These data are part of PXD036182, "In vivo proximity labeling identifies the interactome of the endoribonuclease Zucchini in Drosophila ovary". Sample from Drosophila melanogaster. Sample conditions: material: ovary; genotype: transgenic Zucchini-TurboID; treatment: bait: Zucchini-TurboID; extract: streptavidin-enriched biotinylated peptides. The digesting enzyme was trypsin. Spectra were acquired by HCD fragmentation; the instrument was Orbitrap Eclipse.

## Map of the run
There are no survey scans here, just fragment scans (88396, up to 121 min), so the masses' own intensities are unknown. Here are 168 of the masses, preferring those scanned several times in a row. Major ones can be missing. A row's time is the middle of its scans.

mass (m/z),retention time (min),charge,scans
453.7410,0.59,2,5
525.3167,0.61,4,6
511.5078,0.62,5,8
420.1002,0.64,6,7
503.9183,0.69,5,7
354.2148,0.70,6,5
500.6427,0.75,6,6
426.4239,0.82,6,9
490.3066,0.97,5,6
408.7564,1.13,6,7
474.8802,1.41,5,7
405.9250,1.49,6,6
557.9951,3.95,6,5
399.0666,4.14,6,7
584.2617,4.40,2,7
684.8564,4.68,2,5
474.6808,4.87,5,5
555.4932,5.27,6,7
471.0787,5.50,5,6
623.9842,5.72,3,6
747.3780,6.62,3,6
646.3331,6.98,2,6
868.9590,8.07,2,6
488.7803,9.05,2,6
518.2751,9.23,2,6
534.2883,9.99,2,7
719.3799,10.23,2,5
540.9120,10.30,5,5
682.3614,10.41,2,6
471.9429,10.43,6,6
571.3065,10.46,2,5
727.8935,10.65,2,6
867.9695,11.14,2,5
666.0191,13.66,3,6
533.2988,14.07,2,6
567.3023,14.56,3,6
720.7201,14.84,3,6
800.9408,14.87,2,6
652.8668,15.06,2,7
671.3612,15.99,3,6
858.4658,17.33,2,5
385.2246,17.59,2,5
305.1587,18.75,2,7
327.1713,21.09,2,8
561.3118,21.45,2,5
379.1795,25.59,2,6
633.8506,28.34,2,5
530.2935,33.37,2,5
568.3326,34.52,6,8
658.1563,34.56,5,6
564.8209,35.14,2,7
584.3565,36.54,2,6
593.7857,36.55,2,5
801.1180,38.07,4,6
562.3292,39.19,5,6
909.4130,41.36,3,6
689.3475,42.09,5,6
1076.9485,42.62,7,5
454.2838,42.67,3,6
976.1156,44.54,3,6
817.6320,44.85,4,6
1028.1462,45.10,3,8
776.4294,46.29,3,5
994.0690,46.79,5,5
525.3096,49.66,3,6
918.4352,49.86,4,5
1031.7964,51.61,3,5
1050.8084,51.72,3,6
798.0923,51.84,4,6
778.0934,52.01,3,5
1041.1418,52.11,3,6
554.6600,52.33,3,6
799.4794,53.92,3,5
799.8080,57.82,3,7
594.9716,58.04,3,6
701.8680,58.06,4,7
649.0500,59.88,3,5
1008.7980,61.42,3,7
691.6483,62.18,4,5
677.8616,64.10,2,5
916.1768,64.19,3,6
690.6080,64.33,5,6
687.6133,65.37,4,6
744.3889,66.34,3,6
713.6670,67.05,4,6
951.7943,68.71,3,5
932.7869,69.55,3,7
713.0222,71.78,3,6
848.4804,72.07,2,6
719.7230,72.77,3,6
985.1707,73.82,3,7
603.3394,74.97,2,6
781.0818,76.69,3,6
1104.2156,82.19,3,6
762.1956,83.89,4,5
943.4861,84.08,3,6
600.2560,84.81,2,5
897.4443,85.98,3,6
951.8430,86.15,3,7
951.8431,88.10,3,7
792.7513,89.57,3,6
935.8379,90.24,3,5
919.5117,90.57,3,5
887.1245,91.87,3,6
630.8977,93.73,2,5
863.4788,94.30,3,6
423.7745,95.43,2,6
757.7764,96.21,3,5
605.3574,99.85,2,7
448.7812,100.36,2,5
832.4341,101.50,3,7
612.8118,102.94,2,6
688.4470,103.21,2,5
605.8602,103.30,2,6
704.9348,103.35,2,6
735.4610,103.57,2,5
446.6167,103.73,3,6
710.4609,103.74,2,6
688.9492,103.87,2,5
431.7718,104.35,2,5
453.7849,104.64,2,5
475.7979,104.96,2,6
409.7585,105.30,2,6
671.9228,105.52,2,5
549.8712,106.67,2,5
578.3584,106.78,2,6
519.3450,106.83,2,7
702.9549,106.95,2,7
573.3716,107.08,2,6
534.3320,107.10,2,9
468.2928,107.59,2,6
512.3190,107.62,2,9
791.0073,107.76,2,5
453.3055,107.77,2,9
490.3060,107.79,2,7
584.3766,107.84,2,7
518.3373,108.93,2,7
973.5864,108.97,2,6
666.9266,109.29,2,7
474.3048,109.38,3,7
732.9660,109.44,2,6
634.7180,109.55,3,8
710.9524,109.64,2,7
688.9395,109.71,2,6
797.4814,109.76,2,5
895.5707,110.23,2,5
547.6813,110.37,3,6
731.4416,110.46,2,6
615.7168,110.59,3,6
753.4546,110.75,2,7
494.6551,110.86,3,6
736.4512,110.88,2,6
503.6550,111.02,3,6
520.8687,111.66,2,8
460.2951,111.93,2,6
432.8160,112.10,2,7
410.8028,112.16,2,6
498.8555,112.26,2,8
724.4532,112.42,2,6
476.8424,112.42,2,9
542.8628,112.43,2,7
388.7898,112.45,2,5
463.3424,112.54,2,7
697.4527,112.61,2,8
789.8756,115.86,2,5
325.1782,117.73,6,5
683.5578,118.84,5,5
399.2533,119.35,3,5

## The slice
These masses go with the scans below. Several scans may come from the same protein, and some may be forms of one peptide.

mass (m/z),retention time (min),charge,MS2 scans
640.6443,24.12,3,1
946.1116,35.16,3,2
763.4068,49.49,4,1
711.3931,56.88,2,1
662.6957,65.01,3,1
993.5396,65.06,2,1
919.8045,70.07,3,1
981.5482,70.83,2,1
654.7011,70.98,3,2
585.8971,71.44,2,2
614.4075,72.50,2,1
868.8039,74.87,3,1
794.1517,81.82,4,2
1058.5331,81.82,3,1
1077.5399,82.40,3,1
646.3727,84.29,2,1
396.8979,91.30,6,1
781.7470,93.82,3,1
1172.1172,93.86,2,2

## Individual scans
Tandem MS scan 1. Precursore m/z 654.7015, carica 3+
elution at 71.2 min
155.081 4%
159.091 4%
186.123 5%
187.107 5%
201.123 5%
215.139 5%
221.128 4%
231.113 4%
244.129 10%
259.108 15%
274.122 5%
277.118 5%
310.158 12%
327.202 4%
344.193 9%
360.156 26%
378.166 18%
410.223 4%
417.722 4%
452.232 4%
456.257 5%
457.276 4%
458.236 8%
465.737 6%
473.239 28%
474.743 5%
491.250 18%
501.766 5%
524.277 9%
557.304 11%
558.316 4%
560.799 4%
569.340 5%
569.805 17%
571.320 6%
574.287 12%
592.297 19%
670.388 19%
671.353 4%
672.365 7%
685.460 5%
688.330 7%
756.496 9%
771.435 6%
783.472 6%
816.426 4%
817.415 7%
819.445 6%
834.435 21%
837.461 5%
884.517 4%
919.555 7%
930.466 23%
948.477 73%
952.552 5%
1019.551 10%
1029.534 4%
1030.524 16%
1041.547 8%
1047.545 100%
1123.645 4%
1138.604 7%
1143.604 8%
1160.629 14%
Best match: IC[Carbamidomethyl]IVGAGPAGFYAAQLILK (90%)
Protein: NADPH:adrenodoxin oxidoreductase, mitochondrial (dare, Q9V3T9)
Peak identities: 685.46 y6, 756.50 y7, 919.56 y8, 1123.65 y10, 274.12 b2, 671.35 b7

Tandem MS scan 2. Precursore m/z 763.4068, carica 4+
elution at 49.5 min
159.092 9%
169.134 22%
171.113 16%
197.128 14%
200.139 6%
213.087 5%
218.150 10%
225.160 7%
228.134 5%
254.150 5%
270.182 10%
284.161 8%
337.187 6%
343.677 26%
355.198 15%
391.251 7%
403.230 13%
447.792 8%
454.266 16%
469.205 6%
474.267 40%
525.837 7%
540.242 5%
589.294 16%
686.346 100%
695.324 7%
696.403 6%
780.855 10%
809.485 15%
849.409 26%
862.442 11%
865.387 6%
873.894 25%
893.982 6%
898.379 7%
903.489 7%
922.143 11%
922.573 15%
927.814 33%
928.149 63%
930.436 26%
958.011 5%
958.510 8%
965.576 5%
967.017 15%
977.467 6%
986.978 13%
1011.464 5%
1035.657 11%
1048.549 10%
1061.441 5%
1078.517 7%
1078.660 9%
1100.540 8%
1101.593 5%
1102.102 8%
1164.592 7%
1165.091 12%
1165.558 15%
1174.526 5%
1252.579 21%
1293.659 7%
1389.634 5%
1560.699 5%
Best match: LGVPVSAVKNIIIWGNHSSTQYPDAGQAK (75%)
Peak identities: 218.15 y2, 403.23 y4, 474.27 y5, 589.29 y6, 686.35 y7, 343.68 y7++, 849.41 y8, 977.47 y9, 1078.52 y10, 1165.56 y11, 1252.58 y12, 1389.63 y13, 695.32 y13++, 1560.70 y15, 780.86 y15++, 873.89 y16++, 930.44 y17++, 986.98 y18++, 1100.54 y20++, 1164.59 y21++, 862.44 y24+++, 927.81 y26+++, 171.11 b2, 270.18 b3, 965.58 b10, 1078.66 b11, 200.14 y2-H2O, 865.39 y16-NH3++, 169.13 int VP-CO, 197.13 int VP, 213.09 int PD, 228.13 int NI, 254.15 int GVP, 284.16 int PVS, 355.20 int PVSA, 454.27 int PVSAV, 469.21 int PDAGQ, 540.24 int PDAGQA, 159.09 immonium W, 928.15 y26+++ isotope, 1165.09 y21++ isotope

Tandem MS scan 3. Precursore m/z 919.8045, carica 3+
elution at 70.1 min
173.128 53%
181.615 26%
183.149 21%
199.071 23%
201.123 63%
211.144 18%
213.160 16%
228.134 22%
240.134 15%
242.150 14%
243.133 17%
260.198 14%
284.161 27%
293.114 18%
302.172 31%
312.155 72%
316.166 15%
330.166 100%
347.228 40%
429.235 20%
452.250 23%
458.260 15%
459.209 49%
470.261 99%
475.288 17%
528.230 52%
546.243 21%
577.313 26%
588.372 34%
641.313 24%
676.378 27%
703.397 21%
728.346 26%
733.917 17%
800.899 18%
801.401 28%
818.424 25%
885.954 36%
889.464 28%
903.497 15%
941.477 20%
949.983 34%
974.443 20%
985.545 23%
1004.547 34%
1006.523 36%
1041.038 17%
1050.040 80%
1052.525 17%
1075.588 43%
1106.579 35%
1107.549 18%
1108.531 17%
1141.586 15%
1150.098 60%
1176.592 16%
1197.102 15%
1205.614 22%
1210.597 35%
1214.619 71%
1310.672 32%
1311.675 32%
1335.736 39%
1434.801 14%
Best match: [Acetyl]-SSIESLSIQGIRSFGTYADDLQSIK (99%)
Protein: DNA repair protein RAD50 (rad50, Q9W252)
Peak identities: 260.20 y2, 347.23 y3, 475.29 y4, 588.37 y5, 703.40 y6, 818.42 y7, 889.46 y8, 1052.53 y9, 1210.60 y11, 800.90 y14++, 885.95 y16++, 949.98 y17++, 1006.52 y18++, 1050.04 y19++, 1106.58 y20++, 1150.10 y21++, 1214.62 y22++, 330.17 b3, 459.21 b4, 546.24 b5, 458.26 y4-NH3, 801.40 y7-NH3, 941.48 y17-NH3++, 1041.04 y19-H2O++, 1141.59 y21-NH3++, 1205.61 y22-H2O++, 199.07 b2-H2O, 312.16 b3-H2O, 528.23 b5-H2O, 641.31 b6-H2O, 728.35 b7-H2O, 302.17 a3, 173.13 int SI-CO, 201.12 int SI, 242.15 int IQ, 243.13 int IE
Likely also present: YEIVFLATNIPALGYR (2+), giving 293.11 b2, 676.38 y6, 1004.55 y9, 1075.59 y10, 1335.74 y12, 1434.80 y13

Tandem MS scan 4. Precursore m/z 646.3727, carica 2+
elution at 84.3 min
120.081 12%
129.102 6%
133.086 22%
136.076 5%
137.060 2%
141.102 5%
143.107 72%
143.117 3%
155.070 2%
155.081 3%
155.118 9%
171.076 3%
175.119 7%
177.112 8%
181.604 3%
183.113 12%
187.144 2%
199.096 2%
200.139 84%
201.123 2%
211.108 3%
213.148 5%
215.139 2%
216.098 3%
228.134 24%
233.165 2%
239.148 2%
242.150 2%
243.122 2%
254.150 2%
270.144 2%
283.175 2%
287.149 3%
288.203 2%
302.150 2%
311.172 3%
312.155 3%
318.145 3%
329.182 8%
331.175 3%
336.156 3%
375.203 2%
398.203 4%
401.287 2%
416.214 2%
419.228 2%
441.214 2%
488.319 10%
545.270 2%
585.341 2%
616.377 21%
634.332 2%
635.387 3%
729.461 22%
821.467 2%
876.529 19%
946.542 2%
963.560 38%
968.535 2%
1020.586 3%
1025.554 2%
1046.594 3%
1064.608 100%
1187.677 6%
Best match: NITSFIQSLLR (99%)
Protein: Actin-related protein 3 (Arp3, P32392)
Peak identities: 175.12 y1, 288.20 y2, 401.29 y3, 488.32 y4, 616.38 y5, 729.46 y6, 876.53 y7, 963.56 y8, 1064.61 y9, 228.13 b2, 329.18 b3, 416.21 b4, 946.54 y8-NH3, 1046.59 y9-H2O, 211.11 b2-NH3, 311.17 b3-H2O, 312.16 b3-NH3, 398.20 b4-H2O, 545.27 b5-H2O, 200.14 a2, 183.11 int SL-H2O, 187.14 int IT-CO, 201.12 int SL, 215.14 int IT, 216.10 int QS, 242.15 int IQ, 318.15 int TSF-H2O, 336.16 int TSF, 120.08 immonium F

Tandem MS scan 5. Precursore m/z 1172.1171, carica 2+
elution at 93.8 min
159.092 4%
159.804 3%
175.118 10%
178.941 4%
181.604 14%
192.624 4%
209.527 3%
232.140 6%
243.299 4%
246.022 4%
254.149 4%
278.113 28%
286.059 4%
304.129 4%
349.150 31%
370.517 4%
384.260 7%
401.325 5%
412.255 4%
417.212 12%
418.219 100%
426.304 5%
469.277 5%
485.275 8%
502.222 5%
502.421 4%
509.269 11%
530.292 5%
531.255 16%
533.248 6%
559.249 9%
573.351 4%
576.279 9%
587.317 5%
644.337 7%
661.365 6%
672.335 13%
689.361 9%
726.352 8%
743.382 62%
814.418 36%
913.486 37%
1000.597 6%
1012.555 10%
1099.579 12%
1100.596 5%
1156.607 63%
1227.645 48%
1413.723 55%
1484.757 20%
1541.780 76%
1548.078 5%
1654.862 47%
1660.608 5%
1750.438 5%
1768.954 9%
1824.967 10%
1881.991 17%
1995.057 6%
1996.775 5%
Best match: YNALGGILGAWAGSVVAPLDWGR (99%)
Protein: AT13969p (PIG-F, Q8MTV3)
Peak identities: 175.12 y1, 232.14 y2, 418.22 y3, 533.25 y4, 743.38 y6, 814.42 y7, 913.49 y8, 1012.56 y9, 1099.58 y10, 1156.61 y11, 1227.65 y12, 1413.72 y13, 1484.76 y14, 1541.78 y15, 1654.86 y16, 1824.97 y18, 1881.99 y19, 278.11 b2, 349.15 b3, 576.28 b6, 689.36 b7, 726.35 y6-NH3, 559.25 b6-NH3, 672.34 b7-NH3, 661.37 a7, 159.09 immonium W

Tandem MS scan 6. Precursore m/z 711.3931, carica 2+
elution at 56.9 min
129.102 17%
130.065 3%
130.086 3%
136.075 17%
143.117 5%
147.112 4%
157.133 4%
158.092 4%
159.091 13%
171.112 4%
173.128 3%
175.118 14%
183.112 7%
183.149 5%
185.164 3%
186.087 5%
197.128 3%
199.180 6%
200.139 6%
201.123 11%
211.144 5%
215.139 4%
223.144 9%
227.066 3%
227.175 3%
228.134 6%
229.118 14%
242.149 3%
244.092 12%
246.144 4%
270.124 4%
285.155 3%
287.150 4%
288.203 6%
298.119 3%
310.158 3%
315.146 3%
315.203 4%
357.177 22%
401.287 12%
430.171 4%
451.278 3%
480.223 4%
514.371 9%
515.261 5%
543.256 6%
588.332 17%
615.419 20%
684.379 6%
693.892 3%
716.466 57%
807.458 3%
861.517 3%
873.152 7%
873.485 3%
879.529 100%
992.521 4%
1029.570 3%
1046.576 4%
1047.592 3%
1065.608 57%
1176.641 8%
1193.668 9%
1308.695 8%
Best match: LDQWYTTILLR (99%)
Protein: Alpha-soluble NSF attachment protein (alphaSnap, Q23983)
Peak identities: 175.12 y1, 288.20 y2, 401.29 y3, 514.37 y4, 615.42 y5, 716.47 y6, 879.53 y7, 1065.61 y8, 1193.67 y9, 1308.70 y10, 229.12 b2, 357.18 b3, 543.26 b4, 158.09 y1-NH3, 861.52 y7-H2O, 1047.59 y8-H2O, 1176.64 y9-NH3, 588.33 y9-H2O++, 201.12 a2, 515.26 a4, 197.13 int TI-H2O, 199.18 int IL-CO, 215.14 int TI, 227.18 int IL, 244.09 int DQ, 287.15 int QW-CO, 315.15 int QW, 430.17 int DQW, 136.08 immonium Y, 159.09 immonium W

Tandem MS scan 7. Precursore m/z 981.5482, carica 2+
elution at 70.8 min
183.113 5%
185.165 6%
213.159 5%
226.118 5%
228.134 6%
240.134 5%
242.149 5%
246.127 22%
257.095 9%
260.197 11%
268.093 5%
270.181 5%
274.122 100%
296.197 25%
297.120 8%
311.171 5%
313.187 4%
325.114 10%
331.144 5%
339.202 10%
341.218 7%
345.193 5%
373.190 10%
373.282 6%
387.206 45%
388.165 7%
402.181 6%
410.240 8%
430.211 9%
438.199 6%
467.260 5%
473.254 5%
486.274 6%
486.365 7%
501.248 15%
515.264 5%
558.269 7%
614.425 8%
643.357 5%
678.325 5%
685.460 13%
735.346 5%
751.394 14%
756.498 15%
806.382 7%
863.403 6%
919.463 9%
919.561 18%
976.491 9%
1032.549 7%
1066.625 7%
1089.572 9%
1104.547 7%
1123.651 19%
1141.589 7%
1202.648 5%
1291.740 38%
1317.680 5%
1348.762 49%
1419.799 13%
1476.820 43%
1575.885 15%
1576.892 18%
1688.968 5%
The same neutral mass as scan 1, at another charge and at about the same time. Recurring here: scan 1's b2, y6, y7, y8 and y10.
Best match: IC[Carbamidomethyl]IVGAGPAGFYAAQLILK (99%)
Protein: NADPH:adrenodoxin oxidoreductase, mitochondrial (dare, Q9V3T9)
Peak identities: 260.20 y2, 373.28 y3, 486.37 y4, 614.43 y5, 685.46 y6, 756.50 y7, 919.56 y8, 1066.63 y9, 1123.65 y10, 1291.74 y12, 1348.76 y13, 1419.80 y14, 1476.82 y15, 1575.89 y16, 1688.97 y17, 274.12 b2, 387.21 b3, 486.27 b4, 246.13 a2, 185.17 int IV-CO, 213.16 int IV, 226.12 int AGP, 228.13 int VGA, 242.15 int QL, 270.18 int IVG, 313.19 int AQL, 341.22 int IVGA, 373.19 int C[Carbamidomethyl]IV, 430.21 int C[Carbamidomethyl]IVG, 1576.89 y16 isotope

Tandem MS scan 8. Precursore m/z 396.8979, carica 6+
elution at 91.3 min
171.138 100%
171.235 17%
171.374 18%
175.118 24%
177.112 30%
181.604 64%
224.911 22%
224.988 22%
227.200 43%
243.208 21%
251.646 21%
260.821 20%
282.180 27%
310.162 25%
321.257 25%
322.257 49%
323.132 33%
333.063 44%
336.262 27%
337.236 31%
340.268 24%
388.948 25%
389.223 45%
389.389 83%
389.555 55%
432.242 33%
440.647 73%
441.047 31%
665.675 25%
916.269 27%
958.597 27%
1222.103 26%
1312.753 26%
Best match: no confident match

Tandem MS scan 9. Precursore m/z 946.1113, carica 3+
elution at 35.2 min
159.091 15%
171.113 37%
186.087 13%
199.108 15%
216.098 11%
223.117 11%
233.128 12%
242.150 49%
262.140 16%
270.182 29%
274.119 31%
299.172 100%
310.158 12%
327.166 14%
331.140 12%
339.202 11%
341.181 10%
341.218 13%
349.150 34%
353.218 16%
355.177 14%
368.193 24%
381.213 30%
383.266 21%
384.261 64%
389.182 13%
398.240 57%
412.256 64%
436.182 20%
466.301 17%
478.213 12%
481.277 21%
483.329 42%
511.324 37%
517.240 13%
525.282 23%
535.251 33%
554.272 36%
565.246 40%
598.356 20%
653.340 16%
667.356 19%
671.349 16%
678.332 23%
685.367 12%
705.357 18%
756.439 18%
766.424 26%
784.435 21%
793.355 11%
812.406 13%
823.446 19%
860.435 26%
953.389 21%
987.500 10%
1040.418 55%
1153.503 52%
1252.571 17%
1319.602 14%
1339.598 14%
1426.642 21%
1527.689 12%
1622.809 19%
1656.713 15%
Best match: TPYGASIFQSKETSSVLSC[Carbamidomethyl]DISTDDK (99%)
Protein: Protein groucho (gro, P16371)
Peak identities: 262.14 y2, 478.21 y4, 565.25 y5, 678.33 y6, 793.36 y7, 953.39 y8, 1040.42 y9, 1153.50 y10, 1252.57 y11, 1339.60 y12, 1426.64 y13, 1527.69 y14, 1656.71 y15, 1319.60 y24++, 199.11 b2, 274.12 y5-H2O++, 171.11 a2, 216.10 int GAS, 389.18 int PYGA

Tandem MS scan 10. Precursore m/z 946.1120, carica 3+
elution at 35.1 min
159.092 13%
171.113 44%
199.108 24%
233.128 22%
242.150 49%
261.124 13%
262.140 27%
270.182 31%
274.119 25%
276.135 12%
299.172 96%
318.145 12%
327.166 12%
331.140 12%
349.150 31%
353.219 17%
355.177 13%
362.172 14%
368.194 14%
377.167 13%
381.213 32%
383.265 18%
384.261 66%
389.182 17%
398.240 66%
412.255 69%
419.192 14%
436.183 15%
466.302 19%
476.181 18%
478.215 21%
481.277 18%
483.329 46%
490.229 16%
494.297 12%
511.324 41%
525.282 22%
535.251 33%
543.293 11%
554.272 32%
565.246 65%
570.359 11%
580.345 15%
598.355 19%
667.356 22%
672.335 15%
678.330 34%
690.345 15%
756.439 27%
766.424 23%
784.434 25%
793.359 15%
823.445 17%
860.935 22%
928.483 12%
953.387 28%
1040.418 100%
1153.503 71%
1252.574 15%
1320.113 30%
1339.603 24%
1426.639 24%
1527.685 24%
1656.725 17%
Same precursor as scan 9 and at about the same time. The peaks in common include that scan's y8, y9, y10, y11, y12, y13, y14 and y15.
Best match: TPYGASIFQSKETSSVLSC[Carbamidomethyl]DISTDDK (99%)
Protein: Protein groucho (gro, P16371)
Peak identities: 262.14 y2, 377.17 y3, 478.22 y4, 565.25 y5, 678.33 y6, 793.36 y7, 953.39 y8, 1040.42 y9, 1153.50 y10, 1252.57 y11, 1339.60 y12, 1426.64 y13, 1527.69 y14, 1656.73 y15, 199.11 b2, 362.17 b3, 419.19 b4, 490.23 b5, 690.35 b7, 274.12 y5-H2O++, 672.34 b7-H2O, 171.11 a2, 318.15 int PYG, 389.18 int PYGA, 476.18 int LSC[Carbamidomethyl]D

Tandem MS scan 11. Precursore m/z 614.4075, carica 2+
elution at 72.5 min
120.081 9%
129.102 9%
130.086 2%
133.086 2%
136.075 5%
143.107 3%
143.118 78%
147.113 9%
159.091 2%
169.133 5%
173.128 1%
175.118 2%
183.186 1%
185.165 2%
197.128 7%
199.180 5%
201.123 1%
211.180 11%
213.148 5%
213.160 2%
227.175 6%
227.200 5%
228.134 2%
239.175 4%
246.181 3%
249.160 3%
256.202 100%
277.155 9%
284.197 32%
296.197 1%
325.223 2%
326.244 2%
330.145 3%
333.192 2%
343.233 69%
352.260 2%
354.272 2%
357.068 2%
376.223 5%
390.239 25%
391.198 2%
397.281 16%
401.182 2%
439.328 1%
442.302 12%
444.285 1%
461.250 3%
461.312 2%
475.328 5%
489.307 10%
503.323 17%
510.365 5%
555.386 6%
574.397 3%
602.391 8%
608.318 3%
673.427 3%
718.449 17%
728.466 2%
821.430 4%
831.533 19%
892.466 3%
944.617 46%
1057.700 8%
Best match: [Carbamidomethyl]-LILIYLVPVK (85%)
Protein: PCI domain-containing protein 2 homolog (PCID2, Q9VTL1)
Peak identities: 147.11 y1, 246.18 y2, 343.23 y3, 442.30 y4, 555.39 y5, 718.45 y6, 831.53 y7, 944.62 y8, 1057.70 y9, 284.20 b2, 397.28 b3, 510.37 b4, 673.43 b5, 129.10 y1-H2O, 130.09 y1-NH3, 325.22 y3-H2O, 143.12 a1, 256.20 a2, 169.13 int VP-CO, 185.17 int LV-CO, 197.13 int VP, 199.18 int IL-CO, 213.16 int LV, 227.18 int IL, 249.16 int IY-CO, 277.16 int IY, 296.20 int VPV, 376.22 int YLV, 390.24 int LIY, 489.31 int IYLV, 503.32 int ILIY, 136.08 immonium Y

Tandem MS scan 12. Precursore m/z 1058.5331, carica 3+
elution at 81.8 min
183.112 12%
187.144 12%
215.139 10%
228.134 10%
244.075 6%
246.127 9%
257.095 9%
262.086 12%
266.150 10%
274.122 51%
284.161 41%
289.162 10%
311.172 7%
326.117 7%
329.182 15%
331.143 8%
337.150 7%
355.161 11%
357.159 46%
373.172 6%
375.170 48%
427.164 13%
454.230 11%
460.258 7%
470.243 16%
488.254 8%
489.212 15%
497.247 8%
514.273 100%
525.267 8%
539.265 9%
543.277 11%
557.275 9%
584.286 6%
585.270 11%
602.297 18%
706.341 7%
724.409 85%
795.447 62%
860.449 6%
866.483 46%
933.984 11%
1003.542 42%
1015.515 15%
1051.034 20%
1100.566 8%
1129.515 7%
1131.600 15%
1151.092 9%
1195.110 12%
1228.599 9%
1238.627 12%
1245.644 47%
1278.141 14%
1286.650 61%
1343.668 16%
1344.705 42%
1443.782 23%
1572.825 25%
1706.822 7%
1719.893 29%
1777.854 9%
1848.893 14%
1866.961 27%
Best match: LC[Carbamidomethyl]TLNPSSTVAYFFEVVNQHAAPIPQGGR (99%)
Protein: Protein transport protein SEC23 (Sec23, A0A0B4K5Z8)
Peak identities: 289.16 y3, 514.27 y5, 724.41 y7, 795.45 y8, 866.48 y9, 1003.54 y10, 1131.60 y11, 1245.64 y12, 1344.71 y13, 1443.78 y14, 1572.83 y15, 1719.89 y16, 860.45 y16++, 1866.96 y17, 933.98 y17++, 1015.52 y18++, 1051.03 y19++, 1100.57 y20++, 1151.09 y21++, 1286.65 y24++, 1343.67 y25++, 274.12 b2, 375.17 b3, 488.25 b4, 602.30 b5, 497.25 y5-NH3, 1278.14 y24-NH3++, 357.16 b3-H2O, 470.24 b4-H2O, 584.29 b5-H2O, 585.27 b5-NH3, 246.13 a2, 460.26 a4, 187.14 int TL-CO, 215.14 int TL, 228.13 int LN, 244.08 int C[Carbamidomethyl]T-H2O, 262.09 int C[Carbamidomethyl]T, 311.17 int TLN-H2O, 329.18 int TLN, 373.17 int PSST, 489.21 int C[Carbamidomethyl]TLN, 543.28 int PSSTVA

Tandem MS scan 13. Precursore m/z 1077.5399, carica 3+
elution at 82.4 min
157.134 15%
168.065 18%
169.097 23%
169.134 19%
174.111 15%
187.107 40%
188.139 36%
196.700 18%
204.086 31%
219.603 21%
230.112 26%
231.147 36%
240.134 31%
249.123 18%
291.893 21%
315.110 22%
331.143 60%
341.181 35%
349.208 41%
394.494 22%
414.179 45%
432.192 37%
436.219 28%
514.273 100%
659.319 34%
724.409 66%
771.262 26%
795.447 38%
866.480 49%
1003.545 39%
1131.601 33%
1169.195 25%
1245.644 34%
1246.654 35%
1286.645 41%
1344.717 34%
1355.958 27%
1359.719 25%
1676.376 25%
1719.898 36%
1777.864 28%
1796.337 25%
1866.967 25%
Best match: [Carbamidomethyl]-LC[Carbamidomethyl]TLNPSSTVAYFFEVVNQHAAPIPQGGR (40%)
Protein: Protein transport protein SEC23 (Sec23, A0A0B4K5Z8), if the peptide is right
Peak identities: 514.27 y5, 724.41 y7, 795.45 y8, 866.48 y9, 1003.55 y10, 1131.60 y11, 1245.64 y12, 1344.72 y13, 1719.90 y16, 1866.97 y17, 1286.65 y24++, 331.14 b2, 432.19 b3, 659.32 b5, 249.12 y5-NH3++, 414.18 b3-H2O, 169.10 int AP, 240.13 int AAP, 1246.65 y12 isotope

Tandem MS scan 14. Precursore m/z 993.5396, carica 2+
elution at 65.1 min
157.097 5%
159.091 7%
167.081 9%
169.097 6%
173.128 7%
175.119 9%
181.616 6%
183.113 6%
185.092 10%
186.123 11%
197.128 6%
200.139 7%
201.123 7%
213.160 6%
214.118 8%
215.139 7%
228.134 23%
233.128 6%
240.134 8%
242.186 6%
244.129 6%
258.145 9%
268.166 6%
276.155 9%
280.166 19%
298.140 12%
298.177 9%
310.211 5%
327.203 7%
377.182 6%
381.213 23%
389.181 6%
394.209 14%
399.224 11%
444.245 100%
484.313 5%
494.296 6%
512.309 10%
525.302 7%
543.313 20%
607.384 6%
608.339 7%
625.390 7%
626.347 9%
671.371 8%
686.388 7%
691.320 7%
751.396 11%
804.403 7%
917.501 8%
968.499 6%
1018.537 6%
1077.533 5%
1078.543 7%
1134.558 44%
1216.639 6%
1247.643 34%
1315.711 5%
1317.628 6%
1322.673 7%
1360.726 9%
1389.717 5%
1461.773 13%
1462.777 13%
Best match: LNPSITILGC[Carbamidomethyl]FVQVPAEK (99%)
Protein: Mannose-1-phosphate guanylyltransferase regulatory subunit alpha (Gmppa, Q8SXU3)
Peak identities: 276.16 y2, 444.25 y4, 543.31 y5, 671.37 y6, 917.50 y8, 1077.53 y9, 1134.56 y10, 1247.64 y11, 1360.73 y12, 1461.77 y13, 228.13 b2, 525.30 b5, 626.35 b6, 1216.64 b11, 1315.71 b12, 258.15 y2-H2O, 394.21 b4-H2O, 608.34 b6-H2O, 200.14 a2, 157.10 int PS-CO, 167.08 int PS-H2O, 169.10 int PA, 173.13 int SI-CO, 183.11 int SI-H2O, 185.09 int PS, 197.13 int VP, 201.12 int SI, 215.14 int IT, 268.17 int VPA, 280.17 int PSI-H2O, 298.14 int PAE, 298.18 int PSI, 327.20 int VQV, 399.22 int PSIT, 512.31 int PSITI, 625.39 int PSITIL, 1078.54 y9 isotope, 1462.78 y13 isotope

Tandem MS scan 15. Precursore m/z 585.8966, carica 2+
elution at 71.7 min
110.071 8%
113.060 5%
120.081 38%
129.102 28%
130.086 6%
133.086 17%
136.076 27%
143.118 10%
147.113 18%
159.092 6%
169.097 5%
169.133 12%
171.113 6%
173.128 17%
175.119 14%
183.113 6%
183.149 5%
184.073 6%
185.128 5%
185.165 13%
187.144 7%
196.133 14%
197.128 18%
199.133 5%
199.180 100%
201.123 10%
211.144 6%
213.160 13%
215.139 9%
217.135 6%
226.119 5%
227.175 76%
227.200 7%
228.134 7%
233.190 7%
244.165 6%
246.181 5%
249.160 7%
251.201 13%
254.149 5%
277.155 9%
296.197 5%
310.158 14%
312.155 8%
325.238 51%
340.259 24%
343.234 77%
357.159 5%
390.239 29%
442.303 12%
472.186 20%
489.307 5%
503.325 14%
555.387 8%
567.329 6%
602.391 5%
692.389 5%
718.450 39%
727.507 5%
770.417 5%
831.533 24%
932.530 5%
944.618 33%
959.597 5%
Compared with scan 11, the neutral mass is about 57.02 Da lighter. Shared peaks include scan 11's y1, y2, y3, y4, y5, y6, y7 and y8. Moved by the same mass: that scan's b2 to 227.18, b3 to 340.26.
Best match: LILIYLVPVK (99%)
Protein: PCI domain-containing protein 2 homolog (PCID2, Q9VTL1)
Peak identities: 147.11 y1, 246.18 y2, 343.23 y3, 442.30 y4, 555.39 y5, 718.45 y6, 831.53 y7, 944.62 y8, 227.18 b2, 340.26 b3, 129.10 y1-H2O, 130.09 y1-NH3, 199.18 a2, 169.13 int VP-CO, 185.17 int LV-CO, 197.13 int VP, 213.16 int LV, 249.16 int IY-CO, 277.16 int IY, 296.20 int VPV, 390.24 int LIY, 489.31 int IYLV, 503.33 int ILIY, 136.08 immonium Y

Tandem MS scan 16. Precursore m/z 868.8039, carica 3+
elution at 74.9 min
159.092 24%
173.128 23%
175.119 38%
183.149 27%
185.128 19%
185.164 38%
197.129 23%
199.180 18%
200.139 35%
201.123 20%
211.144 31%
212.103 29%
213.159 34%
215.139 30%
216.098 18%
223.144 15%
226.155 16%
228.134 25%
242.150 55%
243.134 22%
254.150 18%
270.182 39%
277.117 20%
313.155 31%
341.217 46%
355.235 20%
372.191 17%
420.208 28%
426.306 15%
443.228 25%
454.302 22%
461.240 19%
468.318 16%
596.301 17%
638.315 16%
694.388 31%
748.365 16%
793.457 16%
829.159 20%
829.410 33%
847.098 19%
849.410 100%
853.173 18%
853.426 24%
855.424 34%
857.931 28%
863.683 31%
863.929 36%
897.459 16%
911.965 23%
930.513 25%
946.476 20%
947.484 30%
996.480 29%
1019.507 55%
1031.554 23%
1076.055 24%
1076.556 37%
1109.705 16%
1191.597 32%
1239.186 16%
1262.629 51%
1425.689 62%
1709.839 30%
Best match: VIGALLGSALGNIYAC[Carbamidomethyl]THVLYATAR (99%)
Protein: AT13969p (PIG-F, Q8MTV3)
Peak identities: 175.12 y1, 694.39 y6, 793.46 y7, 930.51 y8, 1031.55 y9, 1191.60 y10, 596.30 y10++, 1262.63 y11, 1425.69 y12, 1709.84 y15, 855.42 y15++, 911.97 y16++, 947.48 y17++, 1019.51 y19++, 1076.06 y20++, 213.16 b2, 270.18 b3, 341.22 b4, 454.30 b5, 185.16 a2, 426.31 a5, 216.10 int GSA, 242.15 int IGA, 355.24 int IGAL, 1076.56 y20++ isotope

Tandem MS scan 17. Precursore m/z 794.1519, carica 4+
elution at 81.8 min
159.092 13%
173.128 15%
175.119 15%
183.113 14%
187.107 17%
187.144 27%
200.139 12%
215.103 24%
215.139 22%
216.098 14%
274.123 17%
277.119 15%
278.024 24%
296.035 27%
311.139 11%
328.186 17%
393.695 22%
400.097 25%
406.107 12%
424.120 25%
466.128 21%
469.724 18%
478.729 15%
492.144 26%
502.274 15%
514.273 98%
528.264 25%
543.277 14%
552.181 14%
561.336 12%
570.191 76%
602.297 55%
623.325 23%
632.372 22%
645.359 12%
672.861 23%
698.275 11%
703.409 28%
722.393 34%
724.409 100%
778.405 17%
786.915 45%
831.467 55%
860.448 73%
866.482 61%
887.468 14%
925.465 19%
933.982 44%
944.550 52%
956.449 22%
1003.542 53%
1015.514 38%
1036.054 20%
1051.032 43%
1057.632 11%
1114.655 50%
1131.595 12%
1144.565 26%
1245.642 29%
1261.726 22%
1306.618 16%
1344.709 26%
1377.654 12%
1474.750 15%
Same neutral mass as scan 12, at another charge and at about the same time. The peaks in common include that scan's y10, y11, y12, y13, y16++, y17++, y18++ and y19++.
Best match: LC[Carbamidomethyl]TLNPSSTVAYFFEVVNQHAAPIPQGGR (99%)
Protein: Protein transport protein SEC23 (Sec23, A0A0B4K5Z8)
Peak identities: 175.12 y1, 514.27 y5, 724.41 y7, 866.48 y9, 1003.54 y10, 502.27 y10++, 1131.60 y11, 1245.64 y12, 623.33 y12++, 1344.71 y13, 672.86 y13++, 722.39 y14++, 786.92 y15++, 860.45 y16++, 933.98 y17++, 1015.51 y18++, 1051.03 y19++, 274.12 b2, 602.30 b5, 1144.57 b11, 778.41 y15-NH3++, 925.47 y17-NH3++, 956.45 b9-H2O, 187.14 int TL-CO, 215.14 int TL, 277.12 int FE, 311.14 int YF, 543.28 int PSSTVA
Likely also present: DVLFGLLQAATIATR (2+), giving 215.10 b2, 328.19 b3, 561.34 y5, 632.37 y6, 645.36 b6, 703.41 y7, 831.47 y8, 944.55 y9, 1057.63 y10, 1114.66 y11, 1261.73 y12

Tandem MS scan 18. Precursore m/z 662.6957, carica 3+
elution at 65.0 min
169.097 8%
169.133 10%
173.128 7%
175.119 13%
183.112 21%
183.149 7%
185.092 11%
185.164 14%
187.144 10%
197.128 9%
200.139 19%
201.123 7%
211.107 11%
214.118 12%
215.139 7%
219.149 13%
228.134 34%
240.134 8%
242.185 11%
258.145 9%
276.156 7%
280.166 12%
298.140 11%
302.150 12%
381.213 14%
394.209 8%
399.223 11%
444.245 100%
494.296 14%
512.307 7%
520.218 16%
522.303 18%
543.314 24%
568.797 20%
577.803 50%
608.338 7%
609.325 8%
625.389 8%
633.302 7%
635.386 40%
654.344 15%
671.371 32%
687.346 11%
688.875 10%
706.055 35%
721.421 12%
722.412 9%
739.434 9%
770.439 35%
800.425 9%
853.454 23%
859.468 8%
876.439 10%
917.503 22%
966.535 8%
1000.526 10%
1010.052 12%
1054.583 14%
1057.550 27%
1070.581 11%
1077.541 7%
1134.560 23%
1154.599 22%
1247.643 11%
The same neutral mass as scan 14, in a different charge state and at about the same time. Shared peaks include scan 14's y2, y4, y5, y6, y8, y9, y10 and y11.
Best match: LNPSITILGC[Carbamidomethyl]FVQVPAEK (99%)
Protein: Mannose-1-phosphate guanylyltransferase regulatory subunit alpha (Gmppa, Q8SXU3)
Peak identities: 276.16 y2, 444.25 y4, 543.31 y5, 671.37 y6, 770.44 y7, 917.50 y8, 1077.54 y9, 1134.56 y10, 1247.64 y11, 228.13 b2, 739.43 b7, 258.15 y2-H2O, 654.34 y6-NH3, 211.11 b2-NH3, 394.21 b4-H2O, 608.34 b6-H2O, 609.33 b6-NH3, 721.42 b7-H2O, 722.41 b7-NH3, 200.14 a2, 298.14 int PAE, 399.22 int PSIT, 512.31 int PSITI, 625.39 int PSITIL

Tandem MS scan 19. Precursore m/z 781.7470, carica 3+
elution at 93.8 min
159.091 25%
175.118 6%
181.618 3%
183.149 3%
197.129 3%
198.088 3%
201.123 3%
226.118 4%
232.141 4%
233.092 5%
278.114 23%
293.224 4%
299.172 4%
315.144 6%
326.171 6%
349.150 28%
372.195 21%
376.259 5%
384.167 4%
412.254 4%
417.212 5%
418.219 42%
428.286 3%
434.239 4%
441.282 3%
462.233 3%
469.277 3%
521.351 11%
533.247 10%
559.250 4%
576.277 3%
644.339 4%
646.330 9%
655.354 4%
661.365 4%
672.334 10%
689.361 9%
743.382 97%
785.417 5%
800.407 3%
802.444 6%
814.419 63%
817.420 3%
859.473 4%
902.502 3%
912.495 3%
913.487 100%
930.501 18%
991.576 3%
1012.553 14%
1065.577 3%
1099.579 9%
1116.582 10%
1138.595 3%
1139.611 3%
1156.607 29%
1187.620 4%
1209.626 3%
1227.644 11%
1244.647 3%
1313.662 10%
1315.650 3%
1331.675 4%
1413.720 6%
Same neutral mass as scan 5, in a different charge state and at about the same time. Shared peaks include that scan's y6, y7, y8, y9, y10, y11, y12 and y13.
Best match: YNALGGILGAWAGSVVAPLDWGR (99%)
Protein: AT13969p (PIG-F, Q8MTV3)
Peak identities: 175.12 y1, 232.14 y2, 418.22 y3, 533.25 y4, 646.33 y5, 743.38 y6, 372.20 y6++, 814.42 y7, 913.49 y8, 1012.55 y9, 1099.58 y10, 1156.61 y11, 1227.64 y12, 1413.72 y13, 278.11 b2, 349.15 b3, 462.23 b4, 576.28 b6, 689.36 b7, 802.44 b8, 859.47 b9, 930.50 b10, 1116.58 b11, 1187.62 b12, 1244.65 b13, 1331.68 b14, 1138.60 y11-H2O, 1209.63 y12-H2O, 559.25 b6-NH3, 672.33 b7-NH3, 785.42 b8-NH3, 912.50 b10-H2O, 1313.66 b14-H2O, 434.24 a4, 661.37 a7, 902.50 a10, 299.17 int NAL, 315.14 int GAW, 326.17 int PLD, 159.09 immonium W

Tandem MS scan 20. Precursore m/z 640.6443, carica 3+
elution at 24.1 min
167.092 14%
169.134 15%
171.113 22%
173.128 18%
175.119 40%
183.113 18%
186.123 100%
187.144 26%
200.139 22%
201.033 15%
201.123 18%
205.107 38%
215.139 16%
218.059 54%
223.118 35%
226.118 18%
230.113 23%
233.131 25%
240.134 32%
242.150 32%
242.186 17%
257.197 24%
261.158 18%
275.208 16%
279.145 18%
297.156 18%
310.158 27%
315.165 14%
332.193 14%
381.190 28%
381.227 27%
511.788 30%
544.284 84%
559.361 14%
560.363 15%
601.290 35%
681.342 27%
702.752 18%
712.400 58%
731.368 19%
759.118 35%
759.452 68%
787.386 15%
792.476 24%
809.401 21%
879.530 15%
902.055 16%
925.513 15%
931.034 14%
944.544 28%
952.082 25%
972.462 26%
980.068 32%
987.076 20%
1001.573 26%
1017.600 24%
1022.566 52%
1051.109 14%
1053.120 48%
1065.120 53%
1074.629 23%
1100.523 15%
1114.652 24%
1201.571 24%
Best match: GC[Carbamidomethyl]IQFITQYQHPSGQR (99%)
Protein: Protein transport protein SEC23 (Sec23, A0A0B4K5Z8)
Peak identities: 175.12 y1, 544.28 y5, 681.34 y6, 809.40 y7, 972.46 y8, 1100.52 y9, 1201.57 y10, 601.29 y10++, 731.37 y12++, 218.06 b2

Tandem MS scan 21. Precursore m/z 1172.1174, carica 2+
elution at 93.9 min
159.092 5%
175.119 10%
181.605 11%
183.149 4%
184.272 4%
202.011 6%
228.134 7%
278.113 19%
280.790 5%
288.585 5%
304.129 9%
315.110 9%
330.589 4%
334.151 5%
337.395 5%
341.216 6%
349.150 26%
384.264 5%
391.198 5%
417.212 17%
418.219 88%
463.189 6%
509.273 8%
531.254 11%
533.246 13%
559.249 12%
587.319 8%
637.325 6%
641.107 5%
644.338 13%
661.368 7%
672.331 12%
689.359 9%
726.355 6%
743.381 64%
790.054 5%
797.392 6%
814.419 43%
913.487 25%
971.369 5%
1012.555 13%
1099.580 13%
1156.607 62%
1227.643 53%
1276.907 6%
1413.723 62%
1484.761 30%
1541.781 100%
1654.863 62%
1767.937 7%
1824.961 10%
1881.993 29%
The same precursor as scan 5 and at about the same time. The peaks in common include scan 5's y11, y12, y13, y14, y15, y16, y18 and y19.
Best match: YNALGGILGAWAGSVVAPLDWGR (99%)
Protein: AT13969p (PIG-F, Q8MTV3)
Peak identities: 175.12 y1, 418.22 y3, 533.25 y4, 743.38 y6, 814.42 y7, 913.49 y8, 1012.56 y9, 1099.58 y10, 1156.61 y11, 1227.64 y12, 1413.72 y13, 1484.76 y14, 1541.78 y15, 1654.86 y16, 1767.94 y17, 1824.96 y18, 1881.99 y19, 278.11 b2, 349.15 b3, 689.36 b7, 726.36 y6-NH3, 797.39 y7-NH3, 559.25 b6-NH3, 672.33 b7-NH3, 661.37 a7, 228.13 int LGG, 341.22 int LGGI, 159.09 immonium W

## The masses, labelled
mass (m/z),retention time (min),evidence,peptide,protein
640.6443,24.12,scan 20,GC[Carbamidomethyl]IQFITQYQHPSGQR,Sec23
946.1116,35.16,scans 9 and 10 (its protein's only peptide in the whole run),TPYGASIFQSKETSSVLSC[Carbamidomethyl]DISTDDK,gro (rests on one peptide)
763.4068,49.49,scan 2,LGVPVSAVKNIIIWGNHSSTQYPDAGQAK (uncertain),-
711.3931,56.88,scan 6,LDQWYTTILLR,alphaSnap
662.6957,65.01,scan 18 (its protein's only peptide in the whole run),LNPSITILGC[Carbamidomethyl]FVQVPAEK,Gmppa (rests on one peptide)
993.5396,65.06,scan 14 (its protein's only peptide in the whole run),LNPSITILGC[Carbamidomethyl]FVQVPAEK,Gmppa (rests on one peptide)
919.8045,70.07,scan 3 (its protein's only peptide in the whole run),[Acetyl]-SSIESLSIQGIRSFGTYADDLQSIK,rad50 (rests on one peptide)
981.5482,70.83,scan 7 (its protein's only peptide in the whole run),IC[Carbamidomethyl]IVGAGPAGFYAAQLILK,dare (rests on one peptide)
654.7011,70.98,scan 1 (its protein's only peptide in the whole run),IC[Carbamidomethyl]IVGAGPAGFYAAQLILK,dare (rests on one peptide)
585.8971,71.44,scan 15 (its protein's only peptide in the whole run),LILIYLVPVK,PCID2 (rests on one peptide)
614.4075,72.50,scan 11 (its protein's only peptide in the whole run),[Carbamidomethyl]-LILIYLVPVK,PCID2 (rests on one peptide)
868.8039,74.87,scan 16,VIGALLGSALGNIYAC[Carbamidomethyl]THVLYATAR,PIG-F
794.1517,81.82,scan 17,LC[Carbamidomethyl]TLNPSSTVAYFFEVVNQHAAPIPQGGR,Sec23
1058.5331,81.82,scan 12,LC[Carbamidomethyl]TLNPSSTVAYFFEVVNQHAAPIPQGGR,Sec23
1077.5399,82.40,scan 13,[Carbamidomethyl]-LC[Carbamidomethyl]TLNPSSTVAYFFEVVNQHAAPIPQGGR (only a guess),"Sec23, if the peptide is right"
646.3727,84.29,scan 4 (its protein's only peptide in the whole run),NITSFIQSLLR,Arp3 (rests on one peptide)
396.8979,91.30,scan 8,not assigned,-
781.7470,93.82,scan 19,YNALGGILGAWAGSVVAPLDWGR,PIG-F
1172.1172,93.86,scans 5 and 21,YNALGGILGAWAGSVVAPLDWGR,PIG-F

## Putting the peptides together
- Scans 5, 16, 19 and 21: 2 peptides of AT13969p (PIG-F, Q8MTV3). These scans cover residues 176-198 and 208-232 of its 240 residues.
- Scans 12, 17 and 20: 2 peptides of Protein transport protein SEC23 (Sec23, A0A0B4K5Z8). These scans cover residues 456-500 of its 781 residues. Scan 13 may belong here too.